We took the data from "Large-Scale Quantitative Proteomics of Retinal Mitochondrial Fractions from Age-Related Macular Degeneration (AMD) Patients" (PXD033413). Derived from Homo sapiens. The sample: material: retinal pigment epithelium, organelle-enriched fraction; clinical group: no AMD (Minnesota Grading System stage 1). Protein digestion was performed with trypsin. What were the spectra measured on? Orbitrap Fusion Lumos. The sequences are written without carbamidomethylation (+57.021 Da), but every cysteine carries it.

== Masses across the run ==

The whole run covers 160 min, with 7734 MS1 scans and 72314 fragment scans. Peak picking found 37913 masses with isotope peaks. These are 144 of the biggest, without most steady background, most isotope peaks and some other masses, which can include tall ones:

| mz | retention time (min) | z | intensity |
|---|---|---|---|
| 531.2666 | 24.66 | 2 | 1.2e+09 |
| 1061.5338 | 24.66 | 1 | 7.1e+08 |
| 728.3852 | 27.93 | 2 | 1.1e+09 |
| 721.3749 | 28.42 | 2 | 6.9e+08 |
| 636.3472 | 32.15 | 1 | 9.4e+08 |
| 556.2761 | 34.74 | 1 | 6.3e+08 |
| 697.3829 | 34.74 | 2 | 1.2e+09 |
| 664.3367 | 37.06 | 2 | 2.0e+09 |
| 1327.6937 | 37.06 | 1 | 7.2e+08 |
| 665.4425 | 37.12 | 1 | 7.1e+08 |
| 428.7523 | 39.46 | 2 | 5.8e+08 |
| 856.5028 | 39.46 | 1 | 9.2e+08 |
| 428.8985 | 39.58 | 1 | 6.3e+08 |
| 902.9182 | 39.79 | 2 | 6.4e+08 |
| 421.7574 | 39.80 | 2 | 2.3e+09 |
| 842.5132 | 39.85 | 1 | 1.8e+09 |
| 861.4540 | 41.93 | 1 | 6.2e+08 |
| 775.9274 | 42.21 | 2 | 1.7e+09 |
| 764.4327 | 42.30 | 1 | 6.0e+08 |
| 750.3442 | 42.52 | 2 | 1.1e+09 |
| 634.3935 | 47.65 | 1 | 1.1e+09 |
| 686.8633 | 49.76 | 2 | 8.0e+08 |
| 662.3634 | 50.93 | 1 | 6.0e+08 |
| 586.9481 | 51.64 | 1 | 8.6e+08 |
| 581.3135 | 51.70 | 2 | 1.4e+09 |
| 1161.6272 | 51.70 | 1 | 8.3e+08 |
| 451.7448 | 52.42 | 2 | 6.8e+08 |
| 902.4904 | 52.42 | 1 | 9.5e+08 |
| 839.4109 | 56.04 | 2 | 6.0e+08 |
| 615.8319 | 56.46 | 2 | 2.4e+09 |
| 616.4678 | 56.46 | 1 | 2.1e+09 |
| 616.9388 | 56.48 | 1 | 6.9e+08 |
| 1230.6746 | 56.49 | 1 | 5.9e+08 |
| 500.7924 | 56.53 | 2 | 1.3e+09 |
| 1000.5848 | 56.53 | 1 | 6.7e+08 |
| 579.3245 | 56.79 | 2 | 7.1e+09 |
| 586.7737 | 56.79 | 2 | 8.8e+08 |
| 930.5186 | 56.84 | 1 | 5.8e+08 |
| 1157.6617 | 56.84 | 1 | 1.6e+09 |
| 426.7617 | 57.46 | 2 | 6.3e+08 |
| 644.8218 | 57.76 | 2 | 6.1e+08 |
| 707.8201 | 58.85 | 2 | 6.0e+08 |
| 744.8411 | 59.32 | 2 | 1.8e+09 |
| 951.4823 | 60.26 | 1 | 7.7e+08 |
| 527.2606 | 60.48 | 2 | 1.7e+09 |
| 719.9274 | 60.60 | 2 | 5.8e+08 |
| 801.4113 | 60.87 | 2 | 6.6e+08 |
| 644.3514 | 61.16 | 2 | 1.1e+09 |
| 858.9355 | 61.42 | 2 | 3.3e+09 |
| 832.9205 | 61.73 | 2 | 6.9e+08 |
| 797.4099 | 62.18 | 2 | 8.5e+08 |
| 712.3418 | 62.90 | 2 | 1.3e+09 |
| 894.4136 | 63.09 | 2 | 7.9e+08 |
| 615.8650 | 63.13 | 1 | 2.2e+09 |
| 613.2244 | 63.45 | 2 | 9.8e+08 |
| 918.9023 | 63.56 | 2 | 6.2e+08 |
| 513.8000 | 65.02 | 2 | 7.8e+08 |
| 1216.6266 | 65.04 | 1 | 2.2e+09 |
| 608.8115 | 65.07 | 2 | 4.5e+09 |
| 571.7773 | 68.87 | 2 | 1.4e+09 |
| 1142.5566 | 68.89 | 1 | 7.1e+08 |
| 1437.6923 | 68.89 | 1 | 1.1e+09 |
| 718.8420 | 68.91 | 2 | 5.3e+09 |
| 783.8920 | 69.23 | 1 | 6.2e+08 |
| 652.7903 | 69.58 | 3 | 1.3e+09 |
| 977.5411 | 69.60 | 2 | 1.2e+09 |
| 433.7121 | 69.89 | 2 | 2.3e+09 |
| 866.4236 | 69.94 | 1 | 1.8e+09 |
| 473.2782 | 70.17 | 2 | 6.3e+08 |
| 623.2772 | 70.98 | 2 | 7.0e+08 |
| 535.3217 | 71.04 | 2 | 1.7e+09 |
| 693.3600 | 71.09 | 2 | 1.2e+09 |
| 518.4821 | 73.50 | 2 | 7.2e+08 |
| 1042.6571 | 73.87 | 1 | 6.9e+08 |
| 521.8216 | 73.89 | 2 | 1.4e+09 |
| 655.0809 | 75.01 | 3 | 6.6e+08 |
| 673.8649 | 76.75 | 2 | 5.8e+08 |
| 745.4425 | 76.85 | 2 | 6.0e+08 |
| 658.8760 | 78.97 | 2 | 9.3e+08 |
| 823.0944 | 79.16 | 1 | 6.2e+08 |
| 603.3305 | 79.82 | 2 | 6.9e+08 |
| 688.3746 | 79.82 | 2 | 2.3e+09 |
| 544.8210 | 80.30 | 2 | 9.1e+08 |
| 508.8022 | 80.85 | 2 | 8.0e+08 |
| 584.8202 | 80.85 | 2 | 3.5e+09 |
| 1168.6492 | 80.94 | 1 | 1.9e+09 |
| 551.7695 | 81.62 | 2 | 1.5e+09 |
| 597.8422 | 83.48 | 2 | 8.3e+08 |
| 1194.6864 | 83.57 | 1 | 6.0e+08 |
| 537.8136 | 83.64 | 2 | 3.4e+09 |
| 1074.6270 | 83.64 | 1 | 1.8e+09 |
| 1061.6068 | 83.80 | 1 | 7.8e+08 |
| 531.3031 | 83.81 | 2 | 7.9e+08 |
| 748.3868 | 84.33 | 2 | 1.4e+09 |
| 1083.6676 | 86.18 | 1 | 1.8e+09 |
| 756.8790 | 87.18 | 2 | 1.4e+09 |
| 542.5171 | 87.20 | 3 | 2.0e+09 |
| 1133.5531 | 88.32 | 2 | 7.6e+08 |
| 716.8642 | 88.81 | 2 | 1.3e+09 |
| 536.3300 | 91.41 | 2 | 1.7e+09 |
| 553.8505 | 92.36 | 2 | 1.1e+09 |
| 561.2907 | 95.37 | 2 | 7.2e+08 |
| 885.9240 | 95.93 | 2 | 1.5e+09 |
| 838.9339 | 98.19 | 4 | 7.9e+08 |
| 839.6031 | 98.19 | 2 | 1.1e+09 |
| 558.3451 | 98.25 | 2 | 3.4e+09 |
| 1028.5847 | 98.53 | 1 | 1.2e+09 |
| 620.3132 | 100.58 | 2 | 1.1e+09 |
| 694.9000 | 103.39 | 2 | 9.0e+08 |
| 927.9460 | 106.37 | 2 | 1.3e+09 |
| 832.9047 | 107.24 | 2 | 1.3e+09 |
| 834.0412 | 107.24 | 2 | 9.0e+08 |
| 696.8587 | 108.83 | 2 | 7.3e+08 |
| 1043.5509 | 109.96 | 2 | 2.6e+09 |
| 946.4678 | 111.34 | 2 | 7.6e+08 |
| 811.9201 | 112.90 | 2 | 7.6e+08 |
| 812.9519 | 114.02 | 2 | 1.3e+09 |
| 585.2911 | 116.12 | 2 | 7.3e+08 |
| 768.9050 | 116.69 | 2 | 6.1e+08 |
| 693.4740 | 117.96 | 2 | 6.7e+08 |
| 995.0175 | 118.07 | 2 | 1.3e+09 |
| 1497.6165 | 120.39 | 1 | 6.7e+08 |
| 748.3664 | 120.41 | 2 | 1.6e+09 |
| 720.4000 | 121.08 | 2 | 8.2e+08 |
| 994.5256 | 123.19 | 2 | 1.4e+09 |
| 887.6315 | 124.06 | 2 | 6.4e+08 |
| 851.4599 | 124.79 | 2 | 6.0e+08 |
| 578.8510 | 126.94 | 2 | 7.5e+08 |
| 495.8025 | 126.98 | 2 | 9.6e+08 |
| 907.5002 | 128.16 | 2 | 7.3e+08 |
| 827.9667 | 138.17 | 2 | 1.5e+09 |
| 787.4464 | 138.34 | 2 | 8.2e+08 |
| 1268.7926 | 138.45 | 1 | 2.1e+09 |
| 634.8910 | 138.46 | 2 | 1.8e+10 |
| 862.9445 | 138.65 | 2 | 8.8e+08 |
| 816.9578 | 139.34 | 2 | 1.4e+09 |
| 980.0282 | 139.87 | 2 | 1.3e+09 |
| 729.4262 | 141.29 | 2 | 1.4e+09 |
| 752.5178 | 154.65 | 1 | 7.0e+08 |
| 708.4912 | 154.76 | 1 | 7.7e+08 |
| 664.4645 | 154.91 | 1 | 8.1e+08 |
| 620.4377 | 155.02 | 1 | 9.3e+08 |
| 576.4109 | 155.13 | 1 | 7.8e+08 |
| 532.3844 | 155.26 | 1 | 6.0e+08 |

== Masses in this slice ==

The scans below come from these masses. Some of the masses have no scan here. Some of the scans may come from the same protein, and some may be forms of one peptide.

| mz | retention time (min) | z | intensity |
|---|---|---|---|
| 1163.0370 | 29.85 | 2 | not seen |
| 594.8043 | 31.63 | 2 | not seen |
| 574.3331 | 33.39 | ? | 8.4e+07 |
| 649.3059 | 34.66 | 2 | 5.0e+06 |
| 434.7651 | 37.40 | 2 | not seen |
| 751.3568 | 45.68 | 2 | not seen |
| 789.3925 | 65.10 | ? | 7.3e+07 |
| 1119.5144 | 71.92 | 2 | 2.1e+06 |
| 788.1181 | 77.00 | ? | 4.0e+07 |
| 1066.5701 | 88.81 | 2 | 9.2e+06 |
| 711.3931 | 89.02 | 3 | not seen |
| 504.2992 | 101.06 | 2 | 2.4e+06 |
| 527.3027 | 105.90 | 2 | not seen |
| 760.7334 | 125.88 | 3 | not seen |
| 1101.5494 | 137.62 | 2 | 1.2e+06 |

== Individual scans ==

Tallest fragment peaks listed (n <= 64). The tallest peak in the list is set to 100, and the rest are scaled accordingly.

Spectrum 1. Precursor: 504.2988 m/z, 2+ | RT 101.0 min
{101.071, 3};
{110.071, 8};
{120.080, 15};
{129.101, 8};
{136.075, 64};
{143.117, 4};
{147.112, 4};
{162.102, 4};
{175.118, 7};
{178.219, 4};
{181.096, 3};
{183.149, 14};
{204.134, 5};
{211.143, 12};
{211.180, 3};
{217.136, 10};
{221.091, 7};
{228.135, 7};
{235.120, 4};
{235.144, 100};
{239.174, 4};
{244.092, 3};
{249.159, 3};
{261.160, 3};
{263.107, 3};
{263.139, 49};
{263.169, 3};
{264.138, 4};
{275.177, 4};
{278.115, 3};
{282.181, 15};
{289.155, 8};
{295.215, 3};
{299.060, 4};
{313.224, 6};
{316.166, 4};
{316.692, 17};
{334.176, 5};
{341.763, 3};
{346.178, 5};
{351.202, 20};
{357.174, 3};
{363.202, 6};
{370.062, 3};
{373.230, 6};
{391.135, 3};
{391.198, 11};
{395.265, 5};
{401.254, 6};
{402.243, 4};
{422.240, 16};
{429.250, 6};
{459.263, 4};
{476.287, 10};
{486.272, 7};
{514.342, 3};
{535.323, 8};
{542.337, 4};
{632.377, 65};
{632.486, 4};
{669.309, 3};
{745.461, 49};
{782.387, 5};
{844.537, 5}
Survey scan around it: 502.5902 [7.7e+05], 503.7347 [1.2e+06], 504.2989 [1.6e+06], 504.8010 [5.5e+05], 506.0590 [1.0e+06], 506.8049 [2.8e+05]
Rank 1: YVLPLAFGK (firm)
From: Solute carrier family 35 member E1 (SLC35E1, Q96K37)
Fragment assignments:
| m/z | ion |
|---|---|
| 147.112 | y1 |
| 204.134 | y2 |
| 351.202 | y3 |
| 422.240 | y4 |
| 535.323 | y5 |
| 632.377 | y6 |
| 316.692 | y6++ |
| 745.461 | y7 |
| 373.230 | y7++ |
| 263.139 | b2 |
| 129.101 | y1-H2O |
| 334.176 | y3-NH3 |
| 235.144 | a2 |
| 183.149 | internal-LP-CO |
| 211.143 | internal-LP |
| 282.181 | internal-PLA |
| 395.265 | internal-LPLA |
| 429.250 | internal-PLAF |
| 486.272 | internal-PLAFG |
| 120.080 | immonium F |
| 136.075 | immonium Y |

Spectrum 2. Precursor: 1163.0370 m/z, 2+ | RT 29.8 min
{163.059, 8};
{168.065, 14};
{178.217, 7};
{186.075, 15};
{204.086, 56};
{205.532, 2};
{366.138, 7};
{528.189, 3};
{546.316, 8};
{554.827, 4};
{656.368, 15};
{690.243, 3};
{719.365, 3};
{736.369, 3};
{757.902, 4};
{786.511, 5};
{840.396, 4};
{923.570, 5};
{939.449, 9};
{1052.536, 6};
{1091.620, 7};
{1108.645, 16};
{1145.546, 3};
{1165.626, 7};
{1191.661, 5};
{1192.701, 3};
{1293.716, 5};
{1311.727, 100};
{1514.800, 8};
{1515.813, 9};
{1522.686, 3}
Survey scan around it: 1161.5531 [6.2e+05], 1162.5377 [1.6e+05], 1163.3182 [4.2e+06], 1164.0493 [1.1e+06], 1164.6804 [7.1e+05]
Rank 1: AN[+1216.4229]HSGAVVLLK (good)
From: Integrin alpha-6 (ITGA6, P23229)
Fragment assignments:
| m/z | ion |
|---|---|
| 786.511 | y8 |
| 923.570 | y9 |
| 736.369 | b8 |
| 168.065 | oxonium HexNAc-2H2O |
| 186.075 | oxonium HexNAc-H2O |
| 204.086 | oxonium HexNAc |
| 366.138 | oxonium HexHexNAc |
| 528.189 | oxonium Hex2HexNAc |
| 554.827 | Y0++ |
| 656.368 | Y1++ |
| 757.902 | Y2++ |
| 1108.645 | Y0 |
| 1311.727 | Y1 |
| 1514.800 | Y2 |
| 1515.813 | Y2 M+1 |

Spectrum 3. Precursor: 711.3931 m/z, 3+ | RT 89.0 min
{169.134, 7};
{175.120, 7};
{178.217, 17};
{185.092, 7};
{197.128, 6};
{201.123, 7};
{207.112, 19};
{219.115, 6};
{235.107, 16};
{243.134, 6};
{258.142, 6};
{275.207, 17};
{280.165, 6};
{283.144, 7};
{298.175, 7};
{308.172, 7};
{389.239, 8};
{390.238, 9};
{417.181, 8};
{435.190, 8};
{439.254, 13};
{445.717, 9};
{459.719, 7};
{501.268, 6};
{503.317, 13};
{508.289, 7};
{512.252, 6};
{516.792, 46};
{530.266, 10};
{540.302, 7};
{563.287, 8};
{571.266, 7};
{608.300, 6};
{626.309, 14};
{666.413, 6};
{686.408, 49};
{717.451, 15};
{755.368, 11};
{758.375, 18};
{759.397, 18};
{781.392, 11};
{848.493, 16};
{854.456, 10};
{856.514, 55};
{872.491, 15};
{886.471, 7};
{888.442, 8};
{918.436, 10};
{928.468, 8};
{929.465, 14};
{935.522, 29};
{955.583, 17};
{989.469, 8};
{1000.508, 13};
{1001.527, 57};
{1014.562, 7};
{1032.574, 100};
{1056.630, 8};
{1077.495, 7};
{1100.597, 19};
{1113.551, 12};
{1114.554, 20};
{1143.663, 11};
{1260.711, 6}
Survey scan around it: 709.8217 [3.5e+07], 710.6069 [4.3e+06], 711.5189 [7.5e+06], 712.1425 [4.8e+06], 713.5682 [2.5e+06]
Rank 1: FSAEKPVIEVPSMTILDKK (firm)
From: Volume-regulated anion channel subunit LRRC8D (LRRC8D, Q7L1W4)
Fragment assignments:
| m/z | ion |
|---|---|
| 275.207 | y2 |
| 390.238 | y3 |
| 503.317 | y4 |
| 717.451 | y6 |
| 848.493 | y7 |
| 935.522 | y8 |
| 1032.574 | y9 |
| 516.792 | y9++ |
| 235.107 | b2 |
| 435.190 | b4 |
| 563.287 | b5 |
| 759.397 | b7 |
| 872.491 | b8 |
| 1001.527 | b9 |
| 501.268 | b9++ |
| 1100.597 | b10 |
| 1014.562 | y9-H2O |
| 417.181 | b4-H2O |
| 207.112 | a2 |
| 169.134 | internal-PV-CO |
| 185.092 | internal-PS |
| 197.128 | internal-PV |
| 243.134 | internal-IE |
| 258.142 | internal-EK |
| 439.254 | internal-PVIE |
| 530.266 | internal-PSMTI |
Probably co-isolated: HKGGPMFYASTVGLPTVLEK (3+, m/z 711.38): y3 389.239, b6 608.300, y6 686.408, b7 755.368, y8 856.514, y9 955.583, b9 989.469, y10 1056.630, y11 1143.663

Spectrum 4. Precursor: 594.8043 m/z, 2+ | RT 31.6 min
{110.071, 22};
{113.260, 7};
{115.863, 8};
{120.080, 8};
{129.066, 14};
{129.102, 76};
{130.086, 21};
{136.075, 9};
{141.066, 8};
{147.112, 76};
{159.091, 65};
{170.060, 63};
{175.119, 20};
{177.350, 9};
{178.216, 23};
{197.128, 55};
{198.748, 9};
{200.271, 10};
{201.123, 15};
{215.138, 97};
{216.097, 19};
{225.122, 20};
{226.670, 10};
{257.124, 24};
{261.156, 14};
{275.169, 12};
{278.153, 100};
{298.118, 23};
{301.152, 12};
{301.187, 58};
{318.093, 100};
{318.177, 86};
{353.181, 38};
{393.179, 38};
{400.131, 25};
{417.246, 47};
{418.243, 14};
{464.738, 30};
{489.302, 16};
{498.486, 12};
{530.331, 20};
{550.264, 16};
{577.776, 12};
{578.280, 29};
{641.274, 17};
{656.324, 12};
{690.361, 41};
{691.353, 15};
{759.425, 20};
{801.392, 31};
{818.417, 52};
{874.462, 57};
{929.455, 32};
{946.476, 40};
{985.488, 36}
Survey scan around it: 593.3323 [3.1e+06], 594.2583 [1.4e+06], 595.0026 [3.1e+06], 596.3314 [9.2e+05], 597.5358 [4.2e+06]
Rank 1: EIQQCLVGNK (firm)
From: Sorting nexin-25 (SNX25, Q9H3E2)
Fragment assignments:
| m/z | ion |
|---|---|
| 147.112 | y1 |
| 261.156 | y2 |
| 318.177 | y3 |
| 417.246 | y4 |
| 530.331 | y5 |
| 690.361 | y6 |
| 818.417 | y7 |
| 946.476 | y8 |
| 129.102 | y1-H2O |
| 130.086 | y1-NH3 |
| 301.152 | y3-NH3 |
| 801.392 | y7-NH3 |
| 929.455 | y8-NH3 |
| 225.122 | b2-H2O |
| 353.181 | b3-H2O |
| 641.274 | b5-H2O |
| 215.138 | a2 |

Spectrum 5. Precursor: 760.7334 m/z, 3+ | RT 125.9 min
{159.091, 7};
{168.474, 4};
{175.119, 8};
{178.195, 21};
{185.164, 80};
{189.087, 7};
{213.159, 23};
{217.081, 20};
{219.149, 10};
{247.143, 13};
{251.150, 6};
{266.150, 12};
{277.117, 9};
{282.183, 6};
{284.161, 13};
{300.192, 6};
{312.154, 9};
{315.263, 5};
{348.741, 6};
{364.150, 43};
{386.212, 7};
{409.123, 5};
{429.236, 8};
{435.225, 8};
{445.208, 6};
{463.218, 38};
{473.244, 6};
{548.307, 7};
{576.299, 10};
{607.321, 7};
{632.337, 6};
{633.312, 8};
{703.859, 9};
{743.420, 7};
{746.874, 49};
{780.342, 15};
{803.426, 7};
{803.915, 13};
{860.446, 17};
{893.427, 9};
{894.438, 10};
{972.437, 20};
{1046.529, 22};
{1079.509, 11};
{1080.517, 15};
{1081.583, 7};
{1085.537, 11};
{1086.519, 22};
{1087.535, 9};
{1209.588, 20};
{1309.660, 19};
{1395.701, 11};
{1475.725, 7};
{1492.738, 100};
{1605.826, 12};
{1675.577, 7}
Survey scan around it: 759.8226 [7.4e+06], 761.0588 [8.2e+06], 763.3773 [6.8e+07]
Rank 1: VISEFVIPSVYWVEDQNKK (firm)
From: E3 ubiquitin-protein ligase makorin-2 (MKRN2, Q9H000)
Fragment assignments:
| m/z | ion |
|---|---|
| 632.337 | y5 |
| 860.446 | y7 |
| 1046.529 | y8 |
| 1209.588 | y9 |
| 1395.701 | y11 |
| 1492.738 | y12 |
| 746.874 | y12++ |
| 1605.826 | y13 |
| 803.426 | y13++ |
| 213.159 | b2 |
| 300.192 | b3 |
| 429.236 | b4 |
| 576.299 | b5 |
| 1475.725 | y12-NH3 |
| 282.183 | b3-H2O |
| 185.164 | a2 |
| 548.307 | a5 |
| 189.087 | internal-SE-CO |
| 217.081 | internal-SE |
| 219.149 | internal-FV-CO |
| 247.143 | internal-FV |
| 266.150 | internal-PSV-H2O |
| 277.117 | internal-EF |
| 284.161 | internal-PSV |
| 364.150 | internal-SEF |
| 463.218 | internal-SEFV |
| 159.091 | immonium W |

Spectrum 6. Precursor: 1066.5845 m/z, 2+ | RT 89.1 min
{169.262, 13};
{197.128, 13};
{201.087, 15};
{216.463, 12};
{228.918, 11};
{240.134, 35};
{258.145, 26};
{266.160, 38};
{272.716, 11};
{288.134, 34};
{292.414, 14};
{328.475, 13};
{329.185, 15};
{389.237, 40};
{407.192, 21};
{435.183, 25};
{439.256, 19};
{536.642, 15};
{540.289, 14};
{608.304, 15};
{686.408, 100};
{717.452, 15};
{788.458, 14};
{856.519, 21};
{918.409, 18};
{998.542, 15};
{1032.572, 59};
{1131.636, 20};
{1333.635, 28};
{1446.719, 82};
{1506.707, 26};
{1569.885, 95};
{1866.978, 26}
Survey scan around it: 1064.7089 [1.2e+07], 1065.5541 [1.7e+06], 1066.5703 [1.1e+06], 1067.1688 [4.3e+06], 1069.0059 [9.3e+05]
Same neutral mass as scan 3, at another charge and at about the same time. Recurring here: scan 3's b4, y6 and y9.
Rank 1: FSAEKPVIEVPSMTILDKK (good)
From: Volume-regulated anion channel subunit LRRC8D (LRRC8D, Q7L1W4)
Fragment assignments:
| m/z | ion |
|---|---|
| 717.452 | y6 |
| 1032.572 | y9 |
| 1131.636 | y10 |
| 1569.885 | y14 |
| 435.183 | b4 |
| 288.134 | b3-H2O |
| 407.192 | a4 |
| 439.256 | internal-PVIE |
Probably co-isolated: HKGGPMFYASTVGLPTVLEK (2+, m/z 1066.56): b2 266.160, y3 389.237, y6 686.408, b13 1333.635, b14 1446.719

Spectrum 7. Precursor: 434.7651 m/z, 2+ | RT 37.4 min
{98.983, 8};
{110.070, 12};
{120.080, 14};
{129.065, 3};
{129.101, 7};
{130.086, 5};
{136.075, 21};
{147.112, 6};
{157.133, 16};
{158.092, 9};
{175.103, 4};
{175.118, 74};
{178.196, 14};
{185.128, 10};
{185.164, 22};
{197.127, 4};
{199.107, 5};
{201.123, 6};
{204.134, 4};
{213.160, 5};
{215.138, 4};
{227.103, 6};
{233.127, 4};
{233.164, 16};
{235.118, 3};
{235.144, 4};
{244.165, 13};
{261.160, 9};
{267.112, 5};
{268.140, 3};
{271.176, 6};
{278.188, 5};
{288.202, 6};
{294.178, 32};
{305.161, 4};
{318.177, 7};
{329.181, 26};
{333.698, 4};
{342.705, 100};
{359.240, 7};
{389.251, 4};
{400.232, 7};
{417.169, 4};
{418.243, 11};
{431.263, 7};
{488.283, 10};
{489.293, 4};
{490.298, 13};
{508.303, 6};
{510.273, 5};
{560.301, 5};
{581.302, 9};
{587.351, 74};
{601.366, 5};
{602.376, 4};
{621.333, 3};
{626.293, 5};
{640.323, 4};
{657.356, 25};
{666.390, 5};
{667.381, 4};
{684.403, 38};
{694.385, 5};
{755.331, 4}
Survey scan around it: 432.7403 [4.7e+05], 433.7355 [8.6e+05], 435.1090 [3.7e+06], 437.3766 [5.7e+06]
Rank 1: LAPPTTIR (firm)
From: Sorting nexin-25 (SNX25, Q9H3E2)
Fragment assignments:
| m/z | ion |
|---|---|
| 175.118 | y1 |
| 288.202 | y2 |
| 389.251 | y3 |
| 490.298 | y4 |
| 587.351 | y5 |
| 294.178 | y5++ |
| 684.403 | y6 |
| 342.705 | y6++ |
| 185.128 | b2 |
| 158.092 | y1-NH3 |
| 271.176 | y2-NH3 |
| 666.390 | y6-H2O |
| 667.381 | y6-NH3 |
| 333.698 | y6-H2O++ |
| 157.133 | a2 |
| 197.127 | internal-TI-H2O |
| 199.107 | internal-PT |
| 215.138 | internal-TI |

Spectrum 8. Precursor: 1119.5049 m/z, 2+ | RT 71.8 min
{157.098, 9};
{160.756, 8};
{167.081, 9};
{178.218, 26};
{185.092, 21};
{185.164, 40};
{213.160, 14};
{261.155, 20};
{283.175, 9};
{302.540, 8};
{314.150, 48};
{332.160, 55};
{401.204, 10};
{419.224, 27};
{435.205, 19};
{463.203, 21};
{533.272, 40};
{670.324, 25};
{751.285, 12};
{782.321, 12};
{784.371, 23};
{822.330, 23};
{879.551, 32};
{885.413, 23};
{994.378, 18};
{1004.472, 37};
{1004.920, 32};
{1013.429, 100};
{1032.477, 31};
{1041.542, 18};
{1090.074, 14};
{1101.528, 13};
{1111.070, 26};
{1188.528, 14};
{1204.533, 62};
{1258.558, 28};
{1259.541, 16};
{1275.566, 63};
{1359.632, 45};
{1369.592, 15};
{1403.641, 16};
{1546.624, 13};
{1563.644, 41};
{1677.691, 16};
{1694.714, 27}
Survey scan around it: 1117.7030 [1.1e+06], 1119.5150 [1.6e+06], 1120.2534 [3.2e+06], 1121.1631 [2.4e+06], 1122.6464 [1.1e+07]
Rank 1: VIPSFMCQAGDFTNHNGTGGK (firm)
From: Peptidyl-prolyl cis-trans isomerase F, mitochondrial (PPIF, P30405)
Fragment assignments:
| m/z | ion |
|---|---|
| 261.155 | y3 |
| 419.224 | y5 |
| 533.272 | y6 |
| 670.324 | y7 |
| 784.371 | y8 |
| 885.413 | y9 |
| 1032.477 | y10 |
| 1204.533 | y12 |
| 1275.566 | y13 |
| 1403.641 | y14 |
| 1563.644 | y15 |
| 782.321 | y15++ |
| 1694.714 | y16 |
| 1013.429 | y19++ |
| 213.160 | b2 |
| 1258.558 | y13-NH3 |
| 1546.624 | y15-NH3 |
| 1677.691 | y16-NH3 |
| 1004.920 | y19-NH3++ |
| 1188.528 | b11-H2O |
| 185.164 | a2 |
| 157.098 | internal-PS-CO |
| 167.081 | internal-PS-H2O |
| 185.092 | internal-PS |
| 314.150 | internal-PSF-H2O |
| 332.160 | internal-PSF |
| 463.203 | internal-PSFM |
| 751.285 | internal-PSFMCQ |

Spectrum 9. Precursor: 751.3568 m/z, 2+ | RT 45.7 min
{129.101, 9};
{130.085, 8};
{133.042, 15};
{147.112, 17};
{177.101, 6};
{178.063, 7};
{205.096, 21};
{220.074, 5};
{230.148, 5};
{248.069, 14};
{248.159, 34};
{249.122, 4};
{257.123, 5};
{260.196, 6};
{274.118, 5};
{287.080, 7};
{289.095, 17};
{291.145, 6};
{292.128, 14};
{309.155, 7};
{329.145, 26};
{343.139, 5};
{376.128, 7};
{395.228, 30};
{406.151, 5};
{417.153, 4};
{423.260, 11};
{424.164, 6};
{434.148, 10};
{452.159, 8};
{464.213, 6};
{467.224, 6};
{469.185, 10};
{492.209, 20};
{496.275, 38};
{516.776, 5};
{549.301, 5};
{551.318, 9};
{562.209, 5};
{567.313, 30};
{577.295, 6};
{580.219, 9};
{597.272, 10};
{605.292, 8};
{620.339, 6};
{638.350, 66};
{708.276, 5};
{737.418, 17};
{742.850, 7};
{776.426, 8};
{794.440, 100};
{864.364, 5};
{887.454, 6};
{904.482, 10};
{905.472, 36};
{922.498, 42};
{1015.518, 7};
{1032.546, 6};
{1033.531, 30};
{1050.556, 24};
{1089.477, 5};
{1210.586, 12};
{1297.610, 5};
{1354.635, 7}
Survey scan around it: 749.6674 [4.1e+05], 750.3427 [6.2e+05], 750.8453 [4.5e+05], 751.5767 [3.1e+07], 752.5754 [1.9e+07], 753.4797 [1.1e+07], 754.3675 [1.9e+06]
Rank 1: FGSCQQGVAATFTK (firm)
From: Integrin alpha-6 (ITGA6, P23229)
Fragment assignments:
| m/z | ion |
|---|---|
| 147.112 | y1 |
| 248.159 | y2 |
| 395.228 | y3 |
| 496.275 | y4 |
| 567.313 | y5 |
| 638.350 | y6 |
| 737.418 | y7 |
| 794.440 | y8 |
| 922.498 | y9 |
| 1050.556 | y10 |
| 1210.586 | y11 |
| 1297.610 | y12 |
| 1354.635 | y13 |
| 205.096 | b2 |
| 292.128 | b3 |
| 452.159 | b4 |
| 580.219 | b5 |
| 708.276 | b6 |
| 864.364 | b8 |
| 129.101 | y1-H2O |
| 130.085 | y1-NH3 |
| 230.148 | y2-H2O |
| 549.301 | y5-H2O |
| 620.339 | y6-H2O |
| 776.426 | y8-H2O |
| 904.482 | y9-H2O |
| 905.472 | y9-NH3 |
| 1032.546 | y10-H2O |
| 1033.531 | y10-NH3 |
| 516.776 | y10-H2O++ |
| 274.118 | b3-H2O |
| 434.148 | b4-H2O |
| 562.209 | b5-H2O |
| 1089.477 | b11-H2O |
| 177.101 | a2 |
| 424.164 | a4 |
| 742.850 | precursor-NH3++ |
| 220.074 | internal-SC-CO |
| 248.069 | internal-SC |
| 249.122 | internal-TF |
| 257.123 | internal-QQ |
| 289.095 | internal-CQ |
| 376.128 | internal-SCQ |
| 417.153 | internal-CQQ |
| 133.042 | immonium C(cam) |

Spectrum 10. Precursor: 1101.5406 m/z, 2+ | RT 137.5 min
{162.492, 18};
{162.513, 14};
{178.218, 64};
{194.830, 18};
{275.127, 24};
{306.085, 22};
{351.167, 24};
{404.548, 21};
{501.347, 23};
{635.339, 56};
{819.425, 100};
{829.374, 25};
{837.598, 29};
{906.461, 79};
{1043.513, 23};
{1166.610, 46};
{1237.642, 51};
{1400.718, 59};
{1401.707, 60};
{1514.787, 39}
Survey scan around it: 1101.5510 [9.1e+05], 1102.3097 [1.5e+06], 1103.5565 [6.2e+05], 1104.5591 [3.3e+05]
Rank 1: LCQSEALYAFLSPSPDYLK (good)
From: Sorting nexin-25 (SNX25, Q9H3E2)
Fragment assignments:
| m/z | ion |
|---|---|
| 635.339 | y5 |
| 819.425 | y7 |
| 906.461 | y8 |
| 1166.610 | y10 |
| 1237.642 | y11 |
| 1400.718 | y12 |

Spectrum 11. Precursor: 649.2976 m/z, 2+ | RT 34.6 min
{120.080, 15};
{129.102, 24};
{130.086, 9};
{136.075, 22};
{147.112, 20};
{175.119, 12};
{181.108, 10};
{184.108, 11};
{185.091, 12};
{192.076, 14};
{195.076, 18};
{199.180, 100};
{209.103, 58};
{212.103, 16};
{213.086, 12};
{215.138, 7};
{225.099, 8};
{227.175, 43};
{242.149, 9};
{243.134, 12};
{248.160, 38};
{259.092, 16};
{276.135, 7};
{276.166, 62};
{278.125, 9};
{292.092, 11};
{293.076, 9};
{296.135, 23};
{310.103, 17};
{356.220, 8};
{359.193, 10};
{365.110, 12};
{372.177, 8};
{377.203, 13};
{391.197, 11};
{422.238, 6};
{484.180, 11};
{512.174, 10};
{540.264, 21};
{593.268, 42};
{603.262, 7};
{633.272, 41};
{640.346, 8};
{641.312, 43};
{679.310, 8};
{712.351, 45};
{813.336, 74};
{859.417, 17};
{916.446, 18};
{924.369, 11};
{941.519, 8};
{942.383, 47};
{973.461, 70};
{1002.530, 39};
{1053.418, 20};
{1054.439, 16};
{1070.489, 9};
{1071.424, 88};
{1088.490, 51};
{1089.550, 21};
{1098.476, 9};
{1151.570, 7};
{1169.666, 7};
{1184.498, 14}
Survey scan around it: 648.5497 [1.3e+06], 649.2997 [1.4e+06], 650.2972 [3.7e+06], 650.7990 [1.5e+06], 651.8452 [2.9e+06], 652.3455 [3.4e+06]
Rank 1: LLEEYGSDDTR (firm)
From: Utrophin (UTRN, P46939)
Fragment assignments:
| m/z | ion |
|---|---|
| 175.119 | y1 |
| 276.166 | y2 |
| 391.197 | y3 |
| 813.336 | y7 |
| 942.383 | y8 |
| 1071.424 | y9 |
| 1184.498 | y10 |
| 227.175 | b2 |
| 356.220 | b3 |
| 924.369 | y8-H2O |
| 1053.418 | y9-H2O |
| 199.180 | a2 |
| 372.177 | internal-LEE |
| 136.075 | immonium Y |
Probably co-isolated: NPDGGFATYETK (2+, m/z 650.29): y1 147.112, b2 212.103, y2 248.160, y3 377.203, y4 540.264, y5 641.312, y6 712.351, y7 859.417, y8 916.446, y9 973.461, y10 1088.490

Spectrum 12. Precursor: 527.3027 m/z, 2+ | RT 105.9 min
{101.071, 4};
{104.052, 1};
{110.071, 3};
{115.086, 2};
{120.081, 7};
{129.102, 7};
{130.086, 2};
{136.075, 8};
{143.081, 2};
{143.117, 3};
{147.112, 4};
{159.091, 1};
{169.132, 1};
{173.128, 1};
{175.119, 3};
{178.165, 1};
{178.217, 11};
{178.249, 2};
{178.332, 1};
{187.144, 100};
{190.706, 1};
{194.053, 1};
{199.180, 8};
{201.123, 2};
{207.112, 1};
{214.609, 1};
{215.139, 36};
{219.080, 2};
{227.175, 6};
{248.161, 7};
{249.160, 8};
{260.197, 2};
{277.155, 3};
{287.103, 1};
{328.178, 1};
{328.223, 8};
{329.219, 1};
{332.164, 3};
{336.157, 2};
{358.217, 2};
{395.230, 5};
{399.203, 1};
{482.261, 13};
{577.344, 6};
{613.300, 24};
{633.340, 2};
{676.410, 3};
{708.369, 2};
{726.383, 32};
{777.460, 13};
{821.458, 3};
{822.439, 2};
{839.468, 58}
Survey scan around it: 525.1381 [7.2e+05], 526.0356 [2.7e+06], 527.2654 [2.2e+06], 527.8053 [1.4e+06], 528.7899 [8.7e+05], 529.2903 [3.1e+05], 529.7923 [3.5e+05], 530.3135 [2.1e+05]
Rank 1: TLLLMSFTK (firm)
From: Trafficking protein particle complex subunit 10 (TRAPPC10, P48553)
Fragment assignments:
| m/z | ion |
|---|---|
| 147.112 | y1 |
| 248.161 | y2 |
| 395.230 | y3 |
| 482.261 | y4 |
| 613.300 | y5 |
| 726.383 | y6 |
| 839.468 | y7 |
| 215.139 | b2 |
| 328.223 | b3 |
| 129.102 | y1-H2O |
| 130.086 | y1-NH3 |
| 708.369 | y6-H2O |
| 821.458 | y7-H2O |
| 822.439 | y7-NH3 |
| 187.144 | a2 |
| 199.180 | internal-LL-CO |
| 219.080 | internal-MS |
| 227.175 | internal-LL |
| 332.164 | internal-LMS |
| 336.157 | internal-SFT |
| 358.217 | internal-LLM |
| 104.052 | immonium M |
| 120.081 | immonium F |

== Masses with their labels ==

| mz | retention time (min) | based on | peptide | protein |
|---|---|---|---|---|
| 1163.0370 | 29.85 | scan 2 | AN[+1216.4229]HSGAVVLLK | ITGA6 |
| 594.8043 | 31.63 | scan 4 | EIQQCLVGNK | SNX25 |
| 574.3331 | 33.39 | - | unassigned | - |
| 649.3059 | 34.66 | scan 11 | LLEEYGSDDTR | UTRN |
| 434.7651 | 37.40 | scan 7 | LAPPTTIR | SNX25 |
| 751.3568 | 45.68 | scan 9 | FGSCQQGVAATFTK | ITGA6 |
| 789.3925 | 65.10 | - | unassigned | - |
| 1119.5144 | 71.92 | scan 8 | VIPSFMCQAGDFTNHNGTGGK | PPIF |
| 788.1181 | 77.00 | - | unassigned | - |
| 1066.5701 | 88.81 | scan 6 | FSAEKPVIEVPSMTILDKK | LRRC8D |
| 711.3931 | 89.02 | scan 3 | FSAEKPVIEVPSMTILDKK | LRRC8D |
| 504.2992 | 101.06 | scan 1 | YVLPLAFGK | SLC35E1 |
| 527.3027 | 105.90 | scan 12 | TLLLMSFTK | TRAPPC10 |
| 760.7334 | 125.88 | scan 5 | VISEFVIPSVYWVEDQNKK | MKRN2 |
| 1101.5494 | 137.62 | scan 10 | LCQSEALYAFLSPSPDYLK | SNX25 |

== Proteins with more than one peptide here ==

- Scans 2 and 9: 2 peptides of Integrin alpha-6 (ITGA6, P23229). These scans cover residues 185-198 and 322-332 of its 1130 residues.
- Scans 4, 7 and 10: 3 peptides of Sorting nexin-25 (SNX25, Q9H3E2). These scans cover residues 358-367, 611-629 and 752-759 of its 840 residues.